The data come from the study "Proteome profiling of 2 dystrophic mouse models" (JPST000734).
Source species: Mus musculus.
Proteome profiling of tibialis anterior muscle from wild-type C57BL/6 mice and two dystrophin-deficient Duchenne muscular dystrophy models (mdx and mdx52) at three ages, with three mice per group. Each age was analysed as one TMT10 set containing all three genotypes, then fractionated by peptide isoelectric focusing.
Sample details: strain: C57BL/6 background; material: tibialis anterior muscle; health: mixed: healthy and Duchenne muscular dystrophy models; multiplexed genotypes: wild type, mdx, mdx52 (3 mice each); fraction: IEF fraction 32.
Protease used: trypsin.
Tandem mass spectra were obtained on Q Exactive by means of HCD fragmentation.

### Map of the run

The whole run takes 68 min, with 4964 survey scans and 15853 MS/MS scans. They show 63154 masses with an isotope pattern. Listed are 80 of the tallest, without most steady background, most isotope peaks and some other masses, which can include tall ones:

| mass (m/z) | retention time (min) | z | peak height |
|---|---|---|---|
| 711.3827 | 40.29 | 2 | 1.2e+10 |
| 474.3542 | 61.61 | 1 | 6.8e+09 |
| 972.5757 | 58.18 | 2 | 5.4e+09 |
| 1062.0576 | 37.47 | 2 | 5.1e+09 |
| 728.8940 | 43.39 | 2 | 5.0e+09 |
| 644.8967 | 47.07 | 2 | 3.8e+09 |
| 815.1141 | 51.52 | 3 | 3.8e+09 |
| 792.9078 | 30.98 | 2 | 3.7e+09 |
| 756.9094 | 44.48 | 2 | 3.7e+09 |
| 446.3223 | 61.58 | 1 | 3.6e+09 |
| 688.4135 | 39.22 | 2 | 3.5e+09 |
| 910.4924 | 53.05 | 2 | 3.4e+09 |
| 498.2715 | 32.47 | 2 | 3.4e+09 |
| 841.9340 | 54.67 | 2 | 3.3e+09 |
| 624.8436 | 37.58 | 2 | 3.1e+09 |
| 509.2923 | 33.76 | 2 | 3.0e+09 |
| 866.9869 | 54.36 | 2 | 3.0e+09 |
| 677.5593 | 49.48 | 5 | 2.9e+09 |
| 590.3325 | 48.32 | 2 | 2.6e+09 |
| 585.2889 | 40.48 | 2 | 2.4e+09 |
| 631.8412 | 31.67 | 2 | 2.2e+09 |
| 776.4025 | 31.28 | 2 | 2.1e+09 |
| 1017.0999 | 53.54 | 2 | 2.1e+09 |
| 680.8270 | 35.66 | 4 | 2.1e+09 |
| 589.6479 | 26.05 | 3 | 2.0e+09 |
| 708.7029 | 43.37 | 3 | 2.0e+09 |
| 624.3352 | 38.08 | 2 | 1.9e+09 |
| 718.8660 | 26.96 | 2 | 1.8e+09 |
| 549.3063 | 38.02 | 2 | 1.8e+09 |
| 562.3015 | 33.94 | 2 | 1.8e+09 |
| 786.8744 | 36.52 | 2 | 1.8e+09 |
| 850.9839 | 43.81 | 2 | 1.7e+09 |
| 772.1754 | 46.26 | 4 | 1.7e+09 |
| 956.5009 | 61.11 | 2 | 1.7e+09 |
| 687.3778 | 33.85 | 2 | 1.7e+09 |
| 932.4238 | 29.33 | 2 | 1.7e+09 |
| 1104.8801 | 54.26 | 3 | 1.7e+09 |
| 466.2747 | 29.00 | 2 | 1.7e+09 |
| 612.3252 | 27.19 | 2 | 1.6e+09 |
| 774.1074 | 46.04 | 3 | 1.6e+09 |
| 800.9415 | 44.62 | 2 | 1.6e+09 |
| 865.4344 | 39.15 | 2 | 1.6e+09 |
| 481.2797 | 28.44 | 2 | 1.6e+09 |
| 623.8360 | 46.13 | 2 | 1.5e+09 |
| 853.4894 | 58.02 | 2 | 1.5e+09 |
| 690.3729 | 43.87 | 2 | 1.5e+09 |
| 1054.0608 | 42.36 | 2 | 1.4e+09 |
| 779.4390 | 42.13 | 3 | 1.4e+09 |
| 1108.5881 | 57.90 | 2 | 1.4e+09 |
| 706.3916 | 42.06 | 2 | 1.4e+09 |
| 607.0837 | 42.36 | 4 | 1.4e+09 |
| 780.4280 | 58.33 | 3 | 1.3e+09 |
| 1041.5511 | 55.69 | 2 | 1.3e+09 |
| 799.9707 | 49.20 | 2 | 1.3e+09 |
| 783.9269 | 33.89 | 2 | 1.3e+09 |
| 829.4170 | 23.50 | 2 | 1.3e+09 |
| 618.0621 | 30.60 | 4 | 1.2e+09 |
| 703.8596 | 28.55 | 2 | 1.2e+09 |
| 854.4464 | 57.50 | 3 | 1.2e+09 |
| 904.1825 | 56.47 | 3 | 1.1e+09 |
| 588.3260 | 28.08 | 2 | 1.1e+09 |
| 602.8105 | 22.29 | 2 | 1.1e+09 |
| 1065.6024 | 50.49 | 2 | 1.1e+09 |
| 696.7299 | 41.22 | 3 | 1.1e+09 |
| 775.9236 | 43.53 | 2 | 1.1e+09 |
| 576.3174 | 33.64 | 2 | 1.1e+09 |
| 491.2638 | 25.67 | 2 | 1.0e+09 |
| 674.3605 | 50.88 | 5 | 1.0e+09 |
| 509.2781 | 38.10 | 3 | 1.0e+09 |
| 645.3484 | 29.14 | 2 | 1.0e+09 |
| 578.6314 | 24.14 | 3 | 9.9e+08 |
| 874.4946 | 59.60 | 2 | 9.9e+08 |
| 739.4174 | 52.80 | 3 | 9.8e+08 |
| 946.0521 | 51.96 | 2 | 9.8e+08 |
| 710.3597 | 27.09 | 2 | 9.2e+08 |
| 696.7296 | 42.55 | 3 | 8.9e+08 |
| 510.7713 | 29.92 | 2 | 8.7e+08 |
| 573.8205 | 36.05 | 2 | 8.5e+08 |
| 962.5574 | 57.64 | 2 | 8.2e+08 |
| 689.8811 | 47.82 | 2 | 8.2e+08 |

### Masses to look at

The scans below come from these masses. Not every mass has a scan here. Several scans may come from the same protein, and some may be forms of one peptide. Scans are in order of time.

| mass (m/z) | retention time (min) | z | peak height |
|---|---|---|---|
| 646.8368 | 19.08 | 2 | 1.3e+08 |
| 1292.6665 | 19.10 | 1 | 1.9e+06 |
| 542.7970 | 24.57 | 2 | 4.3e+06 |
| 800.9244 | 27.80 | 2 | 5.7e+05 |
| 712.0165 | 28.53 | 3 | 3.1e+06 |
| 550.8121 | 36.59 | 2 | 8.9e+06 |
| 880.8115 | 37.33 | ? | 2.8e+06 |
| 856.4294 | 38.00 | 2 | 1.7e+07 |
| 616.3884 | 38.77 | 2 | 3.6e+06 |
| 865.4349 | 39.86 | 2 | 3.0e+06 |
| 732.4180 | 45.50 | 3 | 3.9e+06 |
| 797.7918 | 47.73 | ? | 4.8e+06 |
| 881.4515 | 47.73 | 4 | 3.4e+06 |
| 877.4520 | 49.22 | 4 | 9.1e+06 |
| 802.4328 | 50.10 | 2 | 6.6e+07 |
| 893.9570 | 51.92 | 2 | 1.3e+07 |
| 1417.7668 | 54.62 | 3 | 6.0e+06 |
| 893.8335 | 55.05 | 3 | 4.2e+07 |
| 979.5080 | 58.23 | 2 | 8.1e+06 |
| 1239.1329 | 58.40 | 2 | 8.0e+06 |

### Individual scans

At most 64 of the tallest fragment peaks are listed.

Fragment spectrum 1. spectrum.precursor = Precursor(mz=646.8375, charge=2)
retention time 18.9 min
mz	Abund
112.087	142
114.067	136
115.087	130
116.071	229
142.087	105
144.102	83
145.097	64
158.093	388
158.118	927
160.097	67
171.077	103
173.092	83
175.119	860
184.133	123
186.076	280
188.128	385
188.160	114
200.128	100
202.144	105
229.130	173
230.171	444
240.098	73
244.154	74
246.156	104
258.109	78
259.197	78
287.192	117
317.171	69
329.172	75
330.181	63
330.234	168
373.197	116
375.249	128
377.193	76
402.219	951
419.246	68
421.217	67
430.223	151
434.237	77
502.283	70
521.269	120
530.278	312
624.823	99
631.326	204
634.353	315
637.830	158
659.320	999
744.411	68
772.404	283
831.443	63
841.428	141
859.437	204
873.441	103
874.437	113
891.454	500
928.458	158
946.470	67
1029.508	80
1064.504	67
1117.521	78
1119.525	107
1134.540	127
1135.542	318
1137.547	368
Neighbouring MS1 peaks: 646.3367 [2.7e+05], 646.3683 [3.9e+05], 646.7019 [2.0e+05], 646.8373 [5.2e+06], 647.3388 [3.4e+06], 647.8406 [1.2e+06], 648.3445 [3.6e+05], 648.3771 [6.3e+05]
Match: [TMT6plex]-GDQELSSTAR (prob. 99%)
Peak assignments:
* 112.087 = imm R-NH3
* 145.097 = internal TA-CO
* 158.093 = y1-NH3
* 173.092 = internal TA
* 175.119 = y1
* 229.130 = y2-NH3
* 230.171 = whole tag
* 240.098 = internal QE-H2O
* 246.156 = y2
* 258.109 = internal QE
* 259.197 = a1
* 287.192 = b1
* 330.181 = y3-NH3
* 373.197 = y7-H2O^2+
* 402.219 = b2
* 434.237 = y4
* 502.283 = a3
* 521.269 = y5
* 530.278 = b3
* 631.326 = a4
* 634.353 = y6
* 637.830 = precursor-H2O^2+
* 659.320 = b4
* 744.411 = a5
* 772.404 = b5
* 831.443 = a6
* 841.428 = b6-H2O
* 859.437 = b6
* 873.441 = y8-H2O
* 891.454 = y8
* 928.458 = b7-H2O
* 946.470 = b7
* 1029.508 = b8-H2O

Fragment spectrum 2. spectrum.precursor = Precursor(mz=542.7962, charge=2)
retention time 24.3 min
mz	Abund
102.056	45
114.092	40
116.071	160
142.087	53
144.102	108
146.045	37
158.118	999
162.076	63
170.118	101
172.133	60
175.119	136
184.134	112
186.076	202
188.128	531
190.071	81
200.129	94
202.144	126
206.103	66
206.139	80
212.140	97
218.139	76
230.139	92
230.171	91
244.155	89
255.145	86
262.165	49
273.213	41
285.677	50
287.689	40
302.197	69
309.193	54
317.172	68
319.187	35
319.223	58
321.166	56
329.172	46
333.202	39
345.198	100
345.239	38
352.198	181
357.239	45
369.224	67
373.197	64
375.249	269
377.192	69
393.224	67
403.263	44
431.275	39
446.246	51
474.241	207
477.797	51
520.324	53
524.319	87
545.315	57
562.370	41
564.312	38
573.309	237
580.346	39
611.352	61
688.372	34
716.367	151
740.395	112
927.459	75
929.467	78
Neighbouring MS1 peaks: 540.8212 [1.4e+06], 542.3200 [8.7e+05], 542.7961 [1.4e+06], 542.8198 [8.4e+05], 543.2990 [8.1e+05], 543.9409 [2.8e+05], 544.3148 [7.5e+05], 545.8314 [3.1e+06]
Match: [TMT6plex]-DEVE[Methyl]PPR (prob. 90%)
Peak assignments:
* 102.056 = imm E
* 175.119 = y1
* 230.171 = whole tag
* 255.145 = y2-NH3
* 345.198 = b1
* 352.198 = y3-NH3
* 369.224 = y3
* 446.246 = a2
* 474.241 = b2
* 545.315 = a3
* 573.309 = b3
* 611.352 = y5
* 688.372 = a4
* 716.367 = b4
* 740.395 = y6

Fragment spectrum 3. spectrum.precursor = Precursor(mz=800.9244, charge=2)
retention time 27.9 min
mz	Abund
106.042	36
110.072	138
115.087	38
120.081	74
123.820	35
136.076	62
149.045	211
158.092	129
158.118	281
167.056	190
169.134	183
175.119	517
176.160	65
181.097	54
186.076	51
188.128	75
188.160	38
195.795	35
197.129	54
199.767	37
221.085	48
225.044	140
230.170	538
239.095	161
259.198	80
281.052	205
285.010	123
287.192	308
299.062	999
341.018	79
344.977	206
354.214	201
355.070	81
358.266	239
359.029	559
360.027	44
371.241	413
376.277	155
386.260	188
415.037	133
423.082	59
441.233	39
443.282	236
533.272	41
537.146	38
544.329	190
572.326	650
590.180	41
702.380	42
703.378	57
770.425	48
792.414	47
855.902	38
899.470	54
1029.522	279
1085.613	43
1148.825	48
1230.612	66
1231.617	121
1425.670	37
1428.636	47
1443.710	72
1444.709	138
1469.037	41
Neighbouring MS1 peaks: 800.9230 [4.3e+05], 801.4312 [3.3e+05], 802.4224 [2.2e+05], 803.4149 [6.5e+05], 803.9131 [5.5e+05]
Match: [TMT6plex]-GVGEPTETTEPVR (prob. 99%)
Peak assignments:
* 158.092 = y1-NH3
* 175.119 = y1
* 230.170 = whole tag
* 259.198 = a1
* 287.192 = b1
* 354.214 = y3-NH3
* 358.266 = a2
* 371.241 = y3
* 386.260 = b2
* 443.282 = b3
* 544.329 = a4
* 572.326 = b4
* 702.380 = y6
* 770.425 = b6
* 792.414 = precursor-NH3^2+
* 899.470 = b7
* 1029.522 = y9
* 1230.612 = b10

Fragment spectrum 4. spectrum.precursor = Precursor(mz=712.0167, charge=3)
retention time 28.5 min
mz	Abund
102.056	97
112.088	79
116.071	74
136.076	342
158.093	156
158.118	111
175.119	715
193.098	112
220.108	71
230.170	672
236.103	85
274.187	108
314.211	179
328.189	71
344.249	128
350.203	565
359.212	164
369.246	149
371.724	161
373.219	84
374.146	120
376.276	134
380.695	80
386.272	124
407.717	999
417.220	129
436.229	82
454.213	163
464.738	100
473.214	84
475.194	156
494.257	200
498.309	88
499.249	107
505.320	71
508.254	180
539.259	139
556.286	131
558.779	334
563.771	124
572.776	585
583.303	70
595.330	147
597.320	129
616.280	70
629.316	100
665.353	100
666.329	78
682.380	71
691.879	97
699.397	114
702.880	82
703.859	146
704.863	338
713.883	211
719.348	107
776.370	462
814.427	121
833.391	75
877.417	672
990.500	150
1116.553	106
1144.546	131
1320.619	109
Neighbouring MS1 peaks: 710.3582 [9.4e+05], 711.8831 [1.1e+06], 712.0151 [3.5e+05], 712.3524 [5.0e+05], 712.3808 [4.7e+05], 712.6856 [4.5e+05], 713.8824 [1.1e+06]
Match: [TMT6plex]-RPTDDGGSEITGYH[Oxidation]VER (prob. 70%)
Peak assignments:
* 102.056 = imm E
* 112.088 = imm R-NH3
* 136.076 = imm Y
* 158.093 = y1-NH3
* 175.119 = y1
* 230.170 = whole tag
* 350.203 = b4^2+
* 374.146 = internal GYH[Oxidation]
* 386.272 = b1
* 407.717 = b5^2+
* 436.229 = b6^2+
* 464.738 = b7^2+
* 473.214 = internal GYH[Oxidation]V
* 475.194 = internal TGYH[Oxidation]
* 499.249 = b8-H2O^2+
* 508.254 = b8^2+
* 539.259 = y4-NH3
* 556.286 = y4
* 563.771 = b9-H2O^2+
* 572.776 = b9^2+
* 629.316 = b10^2+
* 699.397 = b4
* 719.348 = y5
* 776.370 = y6
* 814.427 = b5
* 877.417 = y7
* 990.500 = y8
* 1116.553 = a9
* 1144.546 = b9
* 1320.619 = y12

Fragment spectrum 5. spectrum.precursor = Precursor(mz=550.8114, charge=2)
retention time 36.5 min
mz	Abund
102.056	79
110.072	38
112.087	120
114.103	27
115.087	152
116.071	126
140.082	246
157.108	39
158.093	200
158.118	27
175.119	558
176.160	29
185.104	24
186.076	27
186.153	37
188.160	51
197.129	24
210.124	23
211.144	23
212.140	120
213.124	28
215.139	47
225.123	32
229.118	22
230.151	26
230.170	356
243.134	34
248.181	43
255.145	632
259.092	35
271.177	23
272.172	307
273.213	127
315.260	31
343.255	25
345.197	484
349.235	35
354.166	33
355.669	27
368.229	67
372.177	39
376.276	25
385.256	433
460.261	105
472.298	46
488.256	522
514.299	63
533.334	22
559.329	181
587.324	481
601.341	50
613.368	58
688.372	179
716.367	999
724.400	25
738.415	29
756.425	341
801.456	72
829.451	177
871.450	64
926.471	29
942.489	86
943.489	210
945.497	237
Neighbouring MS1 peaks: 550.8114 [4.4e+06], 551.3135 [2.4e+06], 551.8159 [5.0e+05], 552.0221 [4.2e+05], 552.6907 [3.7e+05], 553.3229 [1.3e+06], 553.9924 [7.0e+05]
Match: [TMT6plex]-DE[Methyl]VELPR (prob. 90%)
Peak assignments:
* 102.056 = imm E
* 112.087 = imm R-NH3
* 157.108 = y1-H2O
* 158.093 = y1-NH3
* 175.119 = y1
* 211.144 = internal LP
* 215.139 = internal E[Methyl]V-CO
* 225.123 = internal E[Methyl]V-H2O
* 229.118 = internal VE
* 230.170 = whole tag
* 243.134 = internal E[Methyl]V
* 255.145 = y2-NH3
* 272.172 = y2
* 345.197 = b1
* 354.166 = internal E[Methyl]VE-H2O
* 368.229 = y3-NH3
* 372.177 = internal E[Methyl]VE
* 385.256 = y3
* 460.261 = a2
* 488.256 = b2
* 514.299 = y4
* 559.329 = a3
* 587.324 = b3
* 613.368 = y5
* 688.372 = a4
* 716.367 = b4
* 738.415 = y6-H2O
* 756.425 = y6
* 801.456 = a5
* 829.451 = b5

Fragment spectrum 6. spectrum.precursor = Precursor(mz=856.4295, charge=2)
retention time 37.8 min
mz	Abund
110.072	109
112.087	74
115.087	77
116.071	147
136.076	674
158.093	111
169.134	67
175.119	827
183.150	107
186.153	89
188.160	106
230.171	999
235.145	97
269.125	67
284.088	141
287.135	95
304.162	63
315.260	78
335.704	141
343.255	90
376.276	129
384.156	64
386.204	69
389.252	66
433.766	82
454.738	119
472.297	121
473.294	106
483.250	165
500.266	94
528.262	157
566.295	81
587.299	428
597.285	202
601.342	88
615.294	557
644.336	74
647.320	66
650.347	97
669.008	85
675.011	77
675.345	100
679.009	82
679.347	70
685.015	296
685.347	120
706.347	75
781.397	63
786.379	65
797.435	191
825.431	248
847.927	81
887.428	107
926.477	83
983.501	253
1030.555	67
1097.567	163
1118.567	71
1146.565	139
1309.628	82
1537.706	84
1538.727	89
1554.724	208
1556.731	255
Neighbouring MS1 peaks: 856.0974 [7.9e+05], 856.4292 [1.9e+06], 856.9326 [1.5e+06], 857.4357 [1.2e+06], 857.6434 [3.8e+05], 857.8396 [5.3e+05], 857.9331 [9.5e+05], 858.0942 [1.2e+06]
Match: [TMT6plex]-SD[Dehydrated]GGSPITGYYVER (prob. 55%); or [TMT6plex]-S[Dehydrated]DGGSPITGYYVER (prob. 30%)
These differ only in where the modification sits.
Peak assignments for the leading candidate:
* 112.087 = imm R-NH3
* 136.076 = imm Y
* 158.093 = y1-NH3
* 175.119 = y1
* 230.171 = whole tag
* 287.135 = y2-NH3
* 304.162 = y2
* 384.156 = internal GYY
* 386.204 = y3-NH3
* 500.266 = a4
* 528.262 = b4
* 566.295 = y4
* 587.299 = a5
* 597.285 = b5-H2O
* 615.294 = b5
* 786.379 = y6
* 797.435 = a7
* 825.431 = b7
* 887.428 = y7
* 926.477 = b8
* 983.501 = b9
* 1097.567 = y9
* 1118.567 = a10
* 1146.565 = b10
* 1309.628 = b11

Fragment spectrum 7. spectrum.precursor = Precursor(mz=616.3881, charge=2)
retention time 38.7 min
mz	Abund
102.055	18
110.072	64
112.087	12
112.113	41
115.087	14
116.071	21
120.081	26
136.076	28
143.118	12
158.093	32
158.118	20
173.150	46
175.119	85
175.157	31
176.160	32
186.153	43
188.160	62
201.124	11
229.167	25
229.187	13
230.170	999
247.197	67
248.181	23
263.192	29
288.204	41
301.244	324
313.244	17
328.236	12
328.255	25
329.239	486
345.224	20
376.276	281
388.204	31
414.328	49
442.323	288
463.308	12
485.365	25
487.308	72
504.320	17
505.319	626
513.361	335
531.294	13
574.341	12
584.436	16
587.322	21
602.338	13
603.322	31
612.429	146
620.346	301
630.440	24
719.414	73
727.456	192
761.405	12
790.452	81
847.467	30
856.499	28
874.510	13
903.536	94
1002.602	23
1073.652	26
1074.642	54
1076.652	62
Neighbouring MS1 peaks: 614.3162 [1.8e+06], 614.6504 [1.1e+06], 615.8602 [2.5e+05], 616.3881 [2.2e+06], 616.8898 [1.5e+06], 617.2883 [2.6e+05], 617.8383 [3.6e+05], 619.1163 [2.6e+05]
Match: [TMT6plex]-VIAVN[Deamidated]EK[TMT6plex] (prob. 99%)
Peak assignments:
* 102.055 = imm E
* 230.170 = whole tag
* 301.244 = a1
* 329.239 = b1
* 376.276 = y1
* 414.328 = a2
* 442.323 = b2
* 485.365 = a3
* 487.308 = y2-H2O
* 505.319 = y2
* 513.361 = b3
* 584.436 = a4
* 602.338 = y3-H2O
* 603.322 = y3-NH3
* 612.429 = b4
* 620.346 = y3
* 719.414 = y4
* 727.456 = b5
* 790.452 = y5
* 856.499 = b6
* 903.536 = y6

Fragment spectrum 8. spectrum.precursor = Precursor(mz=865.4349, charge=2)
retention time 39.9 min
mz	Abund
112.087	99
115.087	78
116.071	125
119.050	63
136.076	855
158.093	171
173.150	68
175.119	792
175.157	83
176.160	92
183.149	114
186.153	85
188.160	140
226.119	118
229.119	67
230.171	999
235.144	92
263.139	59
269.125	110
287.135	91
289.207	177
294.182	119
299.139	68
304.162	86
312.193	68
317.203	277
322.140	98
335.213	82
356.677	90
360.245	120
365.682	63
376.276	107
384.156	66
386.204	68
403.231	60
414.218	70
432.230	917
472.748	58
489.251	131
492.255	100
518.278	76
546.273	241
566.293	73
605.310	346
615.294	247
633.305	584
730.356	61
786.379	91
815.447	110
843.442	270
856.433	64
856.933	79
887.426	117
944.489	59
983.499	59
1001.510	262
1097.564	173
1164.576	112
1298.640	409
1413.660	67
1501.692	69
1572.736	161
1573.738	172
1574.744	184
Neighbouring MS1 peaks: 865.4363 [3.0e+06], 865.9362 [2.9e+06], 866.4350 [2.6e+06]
Match: [TMT6plex]-SDGGSPITGYYVER (prob. 99%)
Peak assignments:
* 112.087 = imm R-NH3
* 136.076 = imm Y
* 158.093 = y1-NH3
* 175.119 = y1
* 229.119 = internal VE
* 230.171 = whole tag
* 235.144 = internal YV-CO
* 263.139 = internal YV
* 287.135 = y2-NH3
* 289.207 = a1
* 294.182 = internal PIT-H2O
* 304.162 = y2
* 312.193 = internal PIT
* 317.203 = b1
* 322.140 = internal TGY
* 384.156 = internal GYY
* 386.204 = y3-NH3
* 403.231 = y3
* 414.218 = b2-H2O
* 432.230 = b2
* 489.251 = b3
* 518.278 = a4
* 546.273 = b4
* 566.293 = y4
* 605.310 = a5
* 615.294 = b5-H2O
* 633.305 = b5
* 730.356 = b6
* 786.379 = y6
* 815.447 = a7
* 843.442 = b7
* 856.433 = precursor-H2O^2+
* 856.933 = precursor-H2O^2+ isotope
* 887.426 = y7
* 944.489 = b8
* 983.499 = b9-H2O
* 1001.510 = b9
* 1097.564 = y9
* 1164.576 = b10
* 1298.640 = y12
* 1413.660 = y13

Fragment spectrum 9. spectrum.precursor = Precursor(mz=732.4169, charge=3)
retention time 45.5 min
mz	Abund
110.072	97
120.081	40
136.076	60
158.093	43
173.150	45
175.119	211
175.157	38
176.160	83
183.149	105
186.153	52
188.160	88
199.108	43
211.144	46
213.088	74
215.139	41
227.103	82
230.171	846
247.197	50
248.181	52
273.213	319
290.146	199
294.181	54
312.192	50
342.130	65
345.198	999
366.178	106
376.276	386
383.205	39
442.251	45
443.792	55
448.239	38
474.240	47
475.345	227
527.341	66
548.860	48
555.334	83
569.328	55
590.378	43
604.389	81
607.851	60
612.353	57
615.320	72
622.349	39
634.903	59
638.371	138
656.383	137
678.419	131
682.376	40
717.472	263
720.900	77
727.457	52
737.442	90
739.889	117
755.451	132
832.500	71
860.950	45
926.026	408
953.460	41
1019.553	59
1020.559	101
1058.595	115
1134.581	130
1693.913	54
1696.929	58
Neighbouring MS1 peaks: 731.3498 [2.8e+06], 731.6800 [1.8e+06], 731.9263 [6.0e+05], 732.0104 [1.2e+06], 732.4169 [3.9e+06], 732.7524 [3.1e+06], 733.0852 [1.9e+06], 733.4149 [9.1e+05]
Match: [TMT6plex]-DPITVPERPEDLEVK[TMT6plex] (prob. 99%)
Peak assignments:
* 183.149 = internal PI-CO
* 199.108 = internal PE-CO
* 211.144 = internal PI
* 215.139 = internal IT
* 227.103 = internal PE
* 230.171 = whole tag
* 294.181 = y3-NH3^2+
* 312.192 = internal PIT
* 342.130 = internal PED
* 345.198 = b1
* 376.276 = y1
* 383.205 = internal PER
* 442.251 = b2
* 475.345 = y2
* 527.341 = a3
* 555.334 = b3
* 569.328 = b8^2+
* 604.389 = y3
* 607.851 = y8^2+
* 638.371 = b4-H2O
* 656.383 = b4
* 682.376 = b10^2+
* 717.472 = y4
* 720.900 = y10^2+
* 727.457 = a5
* 737.442 = b5-H2O
* 739.889 = b11^2+
* 755.451 = b5
* 832.500 = y5
* 860.950 = b13^2+
* 926.026 = y14^2+
* 1058.595 = y7

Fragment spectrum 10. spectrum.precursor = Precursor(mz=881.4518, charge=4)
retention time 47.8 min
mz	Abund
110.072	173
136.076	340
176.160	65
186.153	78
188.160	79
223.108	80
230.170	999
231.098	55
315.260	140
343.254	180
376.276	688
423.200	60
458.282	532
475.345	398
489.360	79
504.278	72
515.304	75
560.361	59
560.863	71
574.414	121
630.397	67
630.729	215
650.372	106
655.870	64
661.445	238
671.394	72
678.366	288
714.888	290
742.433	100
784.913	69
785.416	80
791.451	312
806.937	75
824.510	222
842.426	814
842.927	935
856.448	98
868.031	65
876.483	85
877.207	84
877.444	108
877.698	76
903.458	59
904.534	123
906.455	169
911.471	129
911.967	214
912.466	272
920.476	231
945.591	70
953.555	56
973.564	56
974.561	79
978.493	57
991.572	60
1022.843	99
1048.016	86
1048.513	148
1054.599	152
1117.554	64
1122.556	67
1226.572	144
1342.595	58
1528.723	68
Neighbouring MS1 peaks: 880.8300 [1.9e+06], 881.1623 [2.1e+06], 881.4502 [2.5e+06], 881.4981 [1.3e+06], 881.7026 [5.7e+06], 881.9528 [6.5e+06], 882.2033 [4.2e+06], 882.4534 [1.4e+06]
Match: [TMT6plex]-IDGYIISYREEDQPADRW[Dioxidation]TEYSVVK[TMT6plex] (prob. 85%)
Peak assignments:
* 136.076 = imm Y
* 230.170 = whole tag
* 231.098 = internal TE
* 315.260 = a1
* 343.254 = b1
* 376.276 = y1
* 458.282 = b2
* 475.345 = y2
* 515.304 = b3
* 574.414 = y3
* 650.372 = a4
* 655.870 = b9^2+
* 661.445 = y4
* 678.366 = b4
* 714.888 = y9^2+
* 784.913 = b11^2+
* 785.416 = b11^2+ isotope
* 791.451 = b5
* 824.510 = y5
* 842.426 = b12^2+
* 842.927 = b12^2+ isotope
* 856.448 = y12^2+
* 904.534 = b6
* 906.455 = b13^2+
* 911.471 = y13-H2O^2+
* 911.967 = y13-NH3^2+
* 912.466 = y13-NH3^2+ isotope
* 920.476 = y13^2+
* 953.555 = y6
* 973.564 = b7-H2O
* 991.572 = b7
* 1048.016 = b16^2+
* 1048.513 = b16^2+ isotope
* 1054.599 = y7
* 1117.554 = b17-NH3^2+

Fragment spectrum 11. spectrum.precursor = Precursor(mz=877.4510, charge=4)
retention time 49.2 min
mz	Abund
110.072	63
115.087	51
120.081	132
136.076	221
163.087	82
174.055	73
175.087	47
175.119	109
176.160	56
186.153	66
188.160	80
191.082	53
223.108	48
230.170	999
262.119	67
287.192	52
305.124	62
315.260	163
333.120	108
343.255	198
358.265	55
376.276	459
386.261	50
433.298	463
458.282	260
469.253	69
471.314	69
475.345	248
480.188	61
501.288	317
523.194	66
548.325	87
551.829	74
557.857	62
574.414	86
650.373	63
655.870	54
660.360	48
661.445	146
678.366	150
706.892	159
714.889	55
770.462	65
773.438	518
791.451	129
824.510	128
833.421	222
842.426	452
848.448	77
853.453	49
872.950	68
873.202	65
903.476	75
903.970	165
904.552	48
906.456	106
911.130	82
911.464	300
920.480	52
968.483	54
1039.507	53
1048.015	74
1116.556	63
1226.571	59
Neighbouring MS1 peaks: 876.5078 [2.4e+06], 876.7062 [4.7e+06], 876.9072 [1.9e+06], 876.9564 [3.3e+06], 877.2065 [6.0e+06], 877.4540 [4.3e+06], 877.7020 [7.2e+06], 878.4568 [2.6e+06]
Against scan 10, this peptide measures about 16.00 Da lighter. Recurring here: that scan's b12^2+, b13^2+, b16^2+, y1, y2, y3, y4 and y5. Shifted by that mass, divided by the ion's charge: scan 10's y9^2+ to 706.892, y12^2+ to 848.448.
Match: [TMT6plex]-IDGYIISYREEDQPADRW[Oxidation]TEYSVVK[TMT6plex] (prob. 70%)
Peak assignments:
* 136.076 = imm Y
* 230.170 = whole tag
* 315.260 = a1
* 343.255 = b1
* 358.265 = y1-H2O
* 376.276 = y1
* 458.282 = b2
* 475.345 = y2
* 574.414 = y3
* 650.373 = a4
* 655.870 = b9^2+
* 660.360 = b4-H2O
* 661.445 = y4
* 678.366 = b4
* 706.892 = y9^2+
* 773.438 = b5-H2O
* 791.451 = b5
* 824.510 = y5
* 833.421 = b12-H2O^2+
* 842.426 = b12^2+
* 848.448 = y12^2+
* 872.950 = precursor-H2O^4+
* 873.202 = precursor-NH3^4+
* 903.476 = y13-H2O^2+
* 903.970 = y13-NH3^2+
* 906.456 = b13^2+
* 1039.507 = b16-NH3^2+
* 1048.015 = b16^2+

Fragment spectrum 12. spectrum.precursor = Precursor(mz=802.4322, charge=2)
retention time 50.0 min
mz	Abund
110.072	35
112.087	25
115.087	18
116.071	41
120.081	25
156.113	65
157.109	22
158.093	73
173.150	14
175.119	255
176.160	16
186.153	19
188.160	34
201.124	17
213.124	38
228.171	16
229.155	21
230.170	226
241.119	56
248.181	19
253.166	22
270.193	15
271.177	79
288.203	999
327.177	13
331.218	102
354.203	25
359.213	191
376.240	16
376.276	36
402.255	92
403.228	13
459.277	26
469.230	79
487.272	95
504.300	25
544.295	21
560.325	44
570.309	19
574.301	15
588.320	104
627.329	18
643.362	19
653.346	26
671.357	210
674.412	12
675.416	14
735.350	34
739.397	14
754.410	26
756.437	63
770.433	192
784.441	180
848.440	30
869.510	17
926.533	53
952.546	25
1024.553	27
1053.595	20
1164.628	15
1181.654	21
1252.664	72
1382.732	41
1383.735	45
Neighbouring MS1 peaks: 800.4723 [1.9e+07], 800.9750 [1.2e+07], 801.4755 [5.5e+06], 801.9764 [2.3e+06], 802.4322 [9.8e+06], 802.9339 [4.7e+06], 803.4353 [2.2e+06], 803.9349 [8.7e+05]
Match: [TMT6plex]-EQTM[Oxidation]LPE[Methyl]LDLR (prob. 85%)
Peak assignments:
* 112.087 = imm R-NH3
* 157.109 = y1-H2O
* 158.093 = y1-NH3
* 175.119 = y1
* 213.124 = internal PE[Methyl]-CO
* 230.170 = whole tag
* 241.119 = internal PE[Methyl]
* 270.193 = y2-H2O
* 271.177 = y2-NH3
* 288.203 = y2
* 331.218 = a1
* 354.203 = internal LPE[Methyl]
* 359.213 = b1
* 403.228 = y3
* 459.277 = a2
* 469.230 = internal PE[Methyl]LD
* 487.272 = b2
* 560.325 = a3
* 570.309 = b3-H2O
* 588.320 = b3
* 671.357 = b4-CH4SO
* 735.350 = b4
* 739.397 = y6-NH3
* 770.433 = precursor-CH4SO^2+
* 784.441 = b5-CH4SO
* 848.440 = b5
* 869.510 = y7
* 952.546 = y8-CH4SO
* 1024.553 = b7-CH4SO
* 1053.595 = y9-CH4SO
* 1181.654 = y10-CH4SO
* 1252.664 = b9-CH4SO

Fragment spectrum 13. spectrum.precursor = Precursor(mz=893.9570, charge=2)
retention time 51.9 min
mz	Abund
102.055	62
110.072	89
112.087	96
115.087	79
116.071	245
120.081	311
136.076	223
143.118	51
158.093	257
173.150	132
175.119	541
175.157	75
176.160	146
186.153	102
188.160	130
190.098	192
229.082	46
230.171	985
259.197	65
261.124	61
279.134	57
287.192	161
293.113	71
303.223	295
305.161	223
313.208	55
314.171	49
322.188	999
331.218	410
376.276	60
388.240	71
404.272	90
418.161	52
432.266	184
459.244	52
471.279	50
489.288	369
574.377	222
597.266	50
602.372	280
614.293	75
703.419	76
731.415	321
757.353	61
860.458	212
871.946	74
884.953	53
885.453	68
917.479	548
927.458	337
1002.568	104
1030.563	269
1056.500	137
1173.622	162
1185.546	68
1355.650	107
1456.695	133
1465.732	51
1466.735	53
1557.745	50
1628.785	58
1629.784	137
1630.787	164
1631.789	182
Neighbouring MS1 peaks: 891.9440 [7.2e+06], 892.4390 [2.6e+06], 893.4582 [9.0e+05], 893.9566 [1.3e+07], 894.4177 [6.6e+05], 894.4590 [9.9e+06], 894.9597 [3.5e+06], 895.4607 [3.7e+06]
Match: none found

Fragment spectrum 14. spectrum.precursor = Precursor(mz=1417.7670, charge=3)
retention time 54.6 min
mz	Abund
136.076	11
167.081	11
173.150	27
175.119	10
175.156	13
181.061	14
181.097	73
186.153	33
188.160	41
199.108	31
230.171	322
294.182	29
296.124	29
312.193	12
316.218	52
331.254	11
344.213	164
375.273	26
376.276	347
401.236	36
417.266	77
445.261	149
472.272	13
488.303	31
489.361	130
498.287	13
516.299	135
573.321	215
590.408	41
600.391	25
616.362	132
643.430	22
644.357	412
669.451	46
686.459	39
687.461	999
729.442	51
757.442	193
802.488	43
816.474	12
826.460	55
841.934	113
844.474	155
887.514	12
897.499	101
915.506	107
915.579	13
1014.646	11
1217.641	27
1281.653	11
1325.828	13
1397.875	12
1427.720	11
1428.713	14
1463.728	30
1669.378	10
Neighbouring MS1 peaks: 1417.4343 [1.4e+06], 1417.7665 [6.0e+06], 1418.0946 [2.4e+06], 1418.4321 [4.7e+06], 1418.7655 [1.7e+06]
Match: [TMT6plex]-NTAGAISAPSESTGTIIC[Carbamidomethyl]K[TMT6plex]DEYEAPTIVLDPTIK[TMT6plex] isolated at M+1 (prob. 99%)
Peak assignments:
* 136.076 = imm Y
* 181.097 = internal PT-H2O
* 199.108 = internal PT
* 230.171 = whole tag
* 294.182 = internal PTI-H2O
* 312.193 = internal PTI
* 316.218 = a1
* 344.213 = b1
* 376.276 = y1
* 417.266 = a2
* 445.261 = b2
* 488.303 = a3
* 489.361 = y2
* 498.287 = b3-H2O
* 516.299 = b3
* 573.321 = b4
* 590.408 = y3
* 616.362 = a5
* 644.357 = b5
* 669.451 = y4-H2O
* 687.461 = y4
* 729.442 = a6
* 757.442 = b6
* 802.488 = y5
* 816.474 = a7
* 826.460 = b7-H2O
* 844.474 = b7
* 887.514 = a8
* 897.499 = b8-H2O
* 915.506 = b8
* 915.579 = y6
* 1014.646 = y7
* 1281.653 = b21^2+
* 1325.828 = y10
* 1427.720 = b23^2+

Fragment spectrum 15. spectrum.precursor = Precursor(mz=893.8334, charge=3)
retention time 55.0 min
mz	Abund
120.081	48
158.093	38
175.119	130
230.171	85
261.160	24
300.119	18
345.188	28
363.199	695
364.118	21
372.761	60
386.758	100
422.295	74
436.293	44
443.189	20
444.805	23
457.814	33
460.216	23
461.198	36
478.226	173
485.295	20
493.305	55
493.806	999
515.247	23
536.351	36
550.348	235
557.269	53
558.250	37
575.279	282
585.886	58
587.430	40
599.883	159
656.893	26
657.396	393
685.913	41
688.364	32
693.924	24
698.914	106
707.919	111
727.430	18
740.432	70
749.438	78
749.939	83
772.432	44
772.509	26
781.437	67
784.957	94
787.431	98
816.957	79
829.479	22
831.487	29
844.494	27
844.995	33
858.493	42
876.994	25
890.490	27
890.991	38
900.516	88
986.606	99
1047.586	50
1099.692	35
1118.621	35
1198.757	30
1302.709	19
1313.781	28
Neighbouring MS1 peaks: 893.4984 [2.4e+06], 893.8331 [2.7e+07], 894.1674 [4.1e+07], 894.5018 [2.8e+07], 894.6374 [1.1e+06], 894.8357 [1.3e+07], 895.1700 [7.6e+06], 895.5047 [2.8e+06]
Match: [TMT6plex]-K[TMT6plex]GQVDLVDTM[Oxidation]AFLVIPN[Deamidated]STR (prob. 99%)
Peak assignments:
* 120.081 = imm F
* 158.093 = y1-NH3
* 175.119 = y1
* 230.171 = whole tag
* 261.160 = internal FL
* 300.119 = internal PN[Deamidated]S
* 345.188 = y3-H2O
* 363.199 = y3
* 364.118 = internal DTM[Oxidation]
* 386.758 = b3^2+
* 436.293 = b4^2+
* 460.216 = y4-H2O
* 461.198 = y4-NH3
* 478.226 = y4
* 485.295 = b5-NH3^2+
* 493.806 = b5^2+
* 550.348 = b6^2+
* 557.269 = y5-H2O
* 558.250 = y5-NH3
* 575.279 = y5
* 587.430 = b1
* 599.883 = b7^2+
* 657.396 = b8^2+
* 688.364 = y6
* 698.914 = b9-H2O^2+
* 707.919 = b9^2+
* 772.432 = b10-H2O^2+
* 772.509 = b3
* 781.437 = b10^2+
* 787.431 = y7
* 816.957 = b11^2+
* 890.490 = b12^2+
* 890.991 = b12^2+ isotope
* 900.516 = y8
* 986.606 = b5
* 1047.586 = y9
* 1099.692 = b6
* 1118.621 = y10
* 1198.757 = b7
* 1302.709 = y12-CH4SO
* 1313.781 = b8

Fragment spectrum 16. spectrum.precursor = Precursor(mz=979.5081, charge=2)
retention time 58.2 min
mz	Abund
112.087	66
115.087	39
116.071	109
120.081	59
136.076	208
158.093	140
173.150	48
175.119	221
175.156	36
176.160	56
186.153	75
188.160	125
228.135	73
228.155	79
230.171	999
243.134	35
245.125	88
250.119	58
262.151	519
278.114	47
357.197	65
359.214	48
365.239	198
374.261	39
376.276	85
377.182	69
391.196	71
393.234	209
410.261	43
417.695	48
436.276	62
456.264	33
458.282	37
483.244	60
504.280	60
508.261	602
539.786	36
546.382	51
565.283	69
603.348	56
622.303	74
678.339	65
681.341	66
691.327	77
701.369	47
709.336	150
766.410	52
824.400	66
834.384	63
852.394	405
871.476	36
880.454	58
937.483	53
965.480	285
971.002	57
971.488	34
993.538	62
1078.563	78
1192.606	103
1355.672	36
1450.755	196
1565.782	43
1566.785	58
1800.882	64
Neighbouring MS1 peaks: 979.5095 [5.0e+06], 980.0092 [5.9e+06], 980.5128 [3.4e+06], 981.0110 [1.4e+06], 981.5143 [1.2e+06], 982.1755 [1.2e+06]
Match: [TMT6plex]-YDGGSE[Methyl]IINYVLESR (prob. 90%)
Peak assignments:
* 112.087 = imm R-NH3
* 136.076 = imm Y
* 158.093 = y1-NH3
* 175.119 = y1
* 228.135 = internal IN
* 230.171 = whole tag
* 243.134 = internal LE
* 245.125 = y2-NH3
* 250.119 = internal NY-CO
* 262.151 = y2
* 278.114 = internal NY
* 365.239 = a1
* 377.182 = internal NYV
* 391.196 = y3
* 393.234 = b1
* 504.280 = y4
* 508.261 = b2
* 565.283 = b3
* 603.348 = y5
* 622.303 = b4
* 681.341 = a5
* 691.327 = b5-H2O
* 709.336 = b5
* 766.410 = y6
* 824.400 = a6
* 834.384 = b6-H2O
* 852.394 = b6
* 880.454 = y7
* 937.483 = a7
* 965.480 = b7
* 971.002 = precursor-NH3^2+
* 993.538 = y8
* 1078.563 = b8
* 1192.606 = b9
* 1355.672 = b10
* 1450.755 = y13
* 1565.782 = y14
* 1566.785 = y14 isotope

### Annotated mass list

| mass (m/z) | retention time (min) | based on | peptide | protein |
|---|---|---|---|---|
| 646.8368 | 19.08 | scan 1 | [TMT6plex]-GDQELSSTAR | Ttn |
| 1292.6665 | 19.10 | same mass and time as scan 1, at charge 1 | [TMT6plex]-GDQELSSTAR | Ttn |
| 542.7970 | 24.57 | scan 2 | [TMT6plex]-DEVE[Methyl]PPR | Ttn |
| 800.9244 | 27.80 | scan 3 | [TMT6plex]-GVGEPTETTEPVR | Ttn |
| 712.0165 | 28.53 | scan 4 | [TMT6plex]-RPTDDGGSEITGYH[Oxidation]VER (uncertain) | Ttn, if the peptide is right |
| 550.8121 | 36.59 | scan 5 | [TMT6plex]-DE[Methyl]VELPR | Ttn |
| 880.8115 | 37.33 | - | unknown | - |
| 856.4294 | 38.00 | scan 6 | [TMT6plex]-SD[Dehydrated]GGSPITGYYVER (site uncertain) | Ttn |
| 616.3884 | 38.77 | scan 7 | [TMT6plex]-VIAVN[Deamidated]EK[TMT6plex] | Ttn |
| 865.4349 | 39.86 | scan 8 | [TMT6plex]-SDGGSPITGYYVER | Ttn |
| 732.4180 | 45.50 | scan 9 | [TMT6plex]-DPITVPERPEDLEVK[TMT6plex] | Ttn |
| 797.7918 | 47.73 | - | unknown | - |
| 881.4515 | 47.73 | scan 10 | [TMT6plex]-IDGYIISYREEDQPADRW[Dioxidation]TEYSVVK[TMT6plex] | Ttn |
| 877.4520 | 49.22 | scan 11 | [TMT6plex]-IDGYIISYREEDQPADRW[Oxidation]TEYSVVK[TMT6plex] (uncertain) | Ttn, if the peptide is right |
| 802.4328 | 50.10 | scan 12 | [TMT6plex]-EQTM[Oxidation]LPE[Methyl]LDLR | Ttn |
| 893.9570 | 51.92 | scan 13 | unknown | - |
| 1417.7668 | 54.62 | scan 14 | [TMT6plex]-NTAGAISAPSESTGTIIC[Carbamidomethyl]K[TMT6plex]DEYEAPTIVLDPTIK[TMT6plex] isolated at M+1 | Ttn |
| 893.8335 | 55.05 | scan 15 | [TMT6plex]-K[TMT6plex]GQVDLVDTM[Oxidation]AFLVIPN[Deamidated]STR | Ttn |
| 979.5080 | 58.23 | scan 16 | [TMT6plex]-YDGGSE[Methyl]IINYVLESR | Ttn |
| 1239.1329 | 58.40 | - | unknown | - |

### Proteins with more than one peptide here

- Scans 1, 2, 3, 5, 6, 7, 8, 9, 10, 12, 14, 15 and 16: 12 peptides of Titin (Ttn, A2ASS6). These scans cover residues 18501-18515, 18531-18545, 19518-19531, 20440-20459, 20619-20643, 22141-22174, 22737-22749, 22847-22857, 24325-24331, 24369-24378, 24992-24998 and 25407-25413 of its 35213 residues. Scans 4 and 11 may belong here too.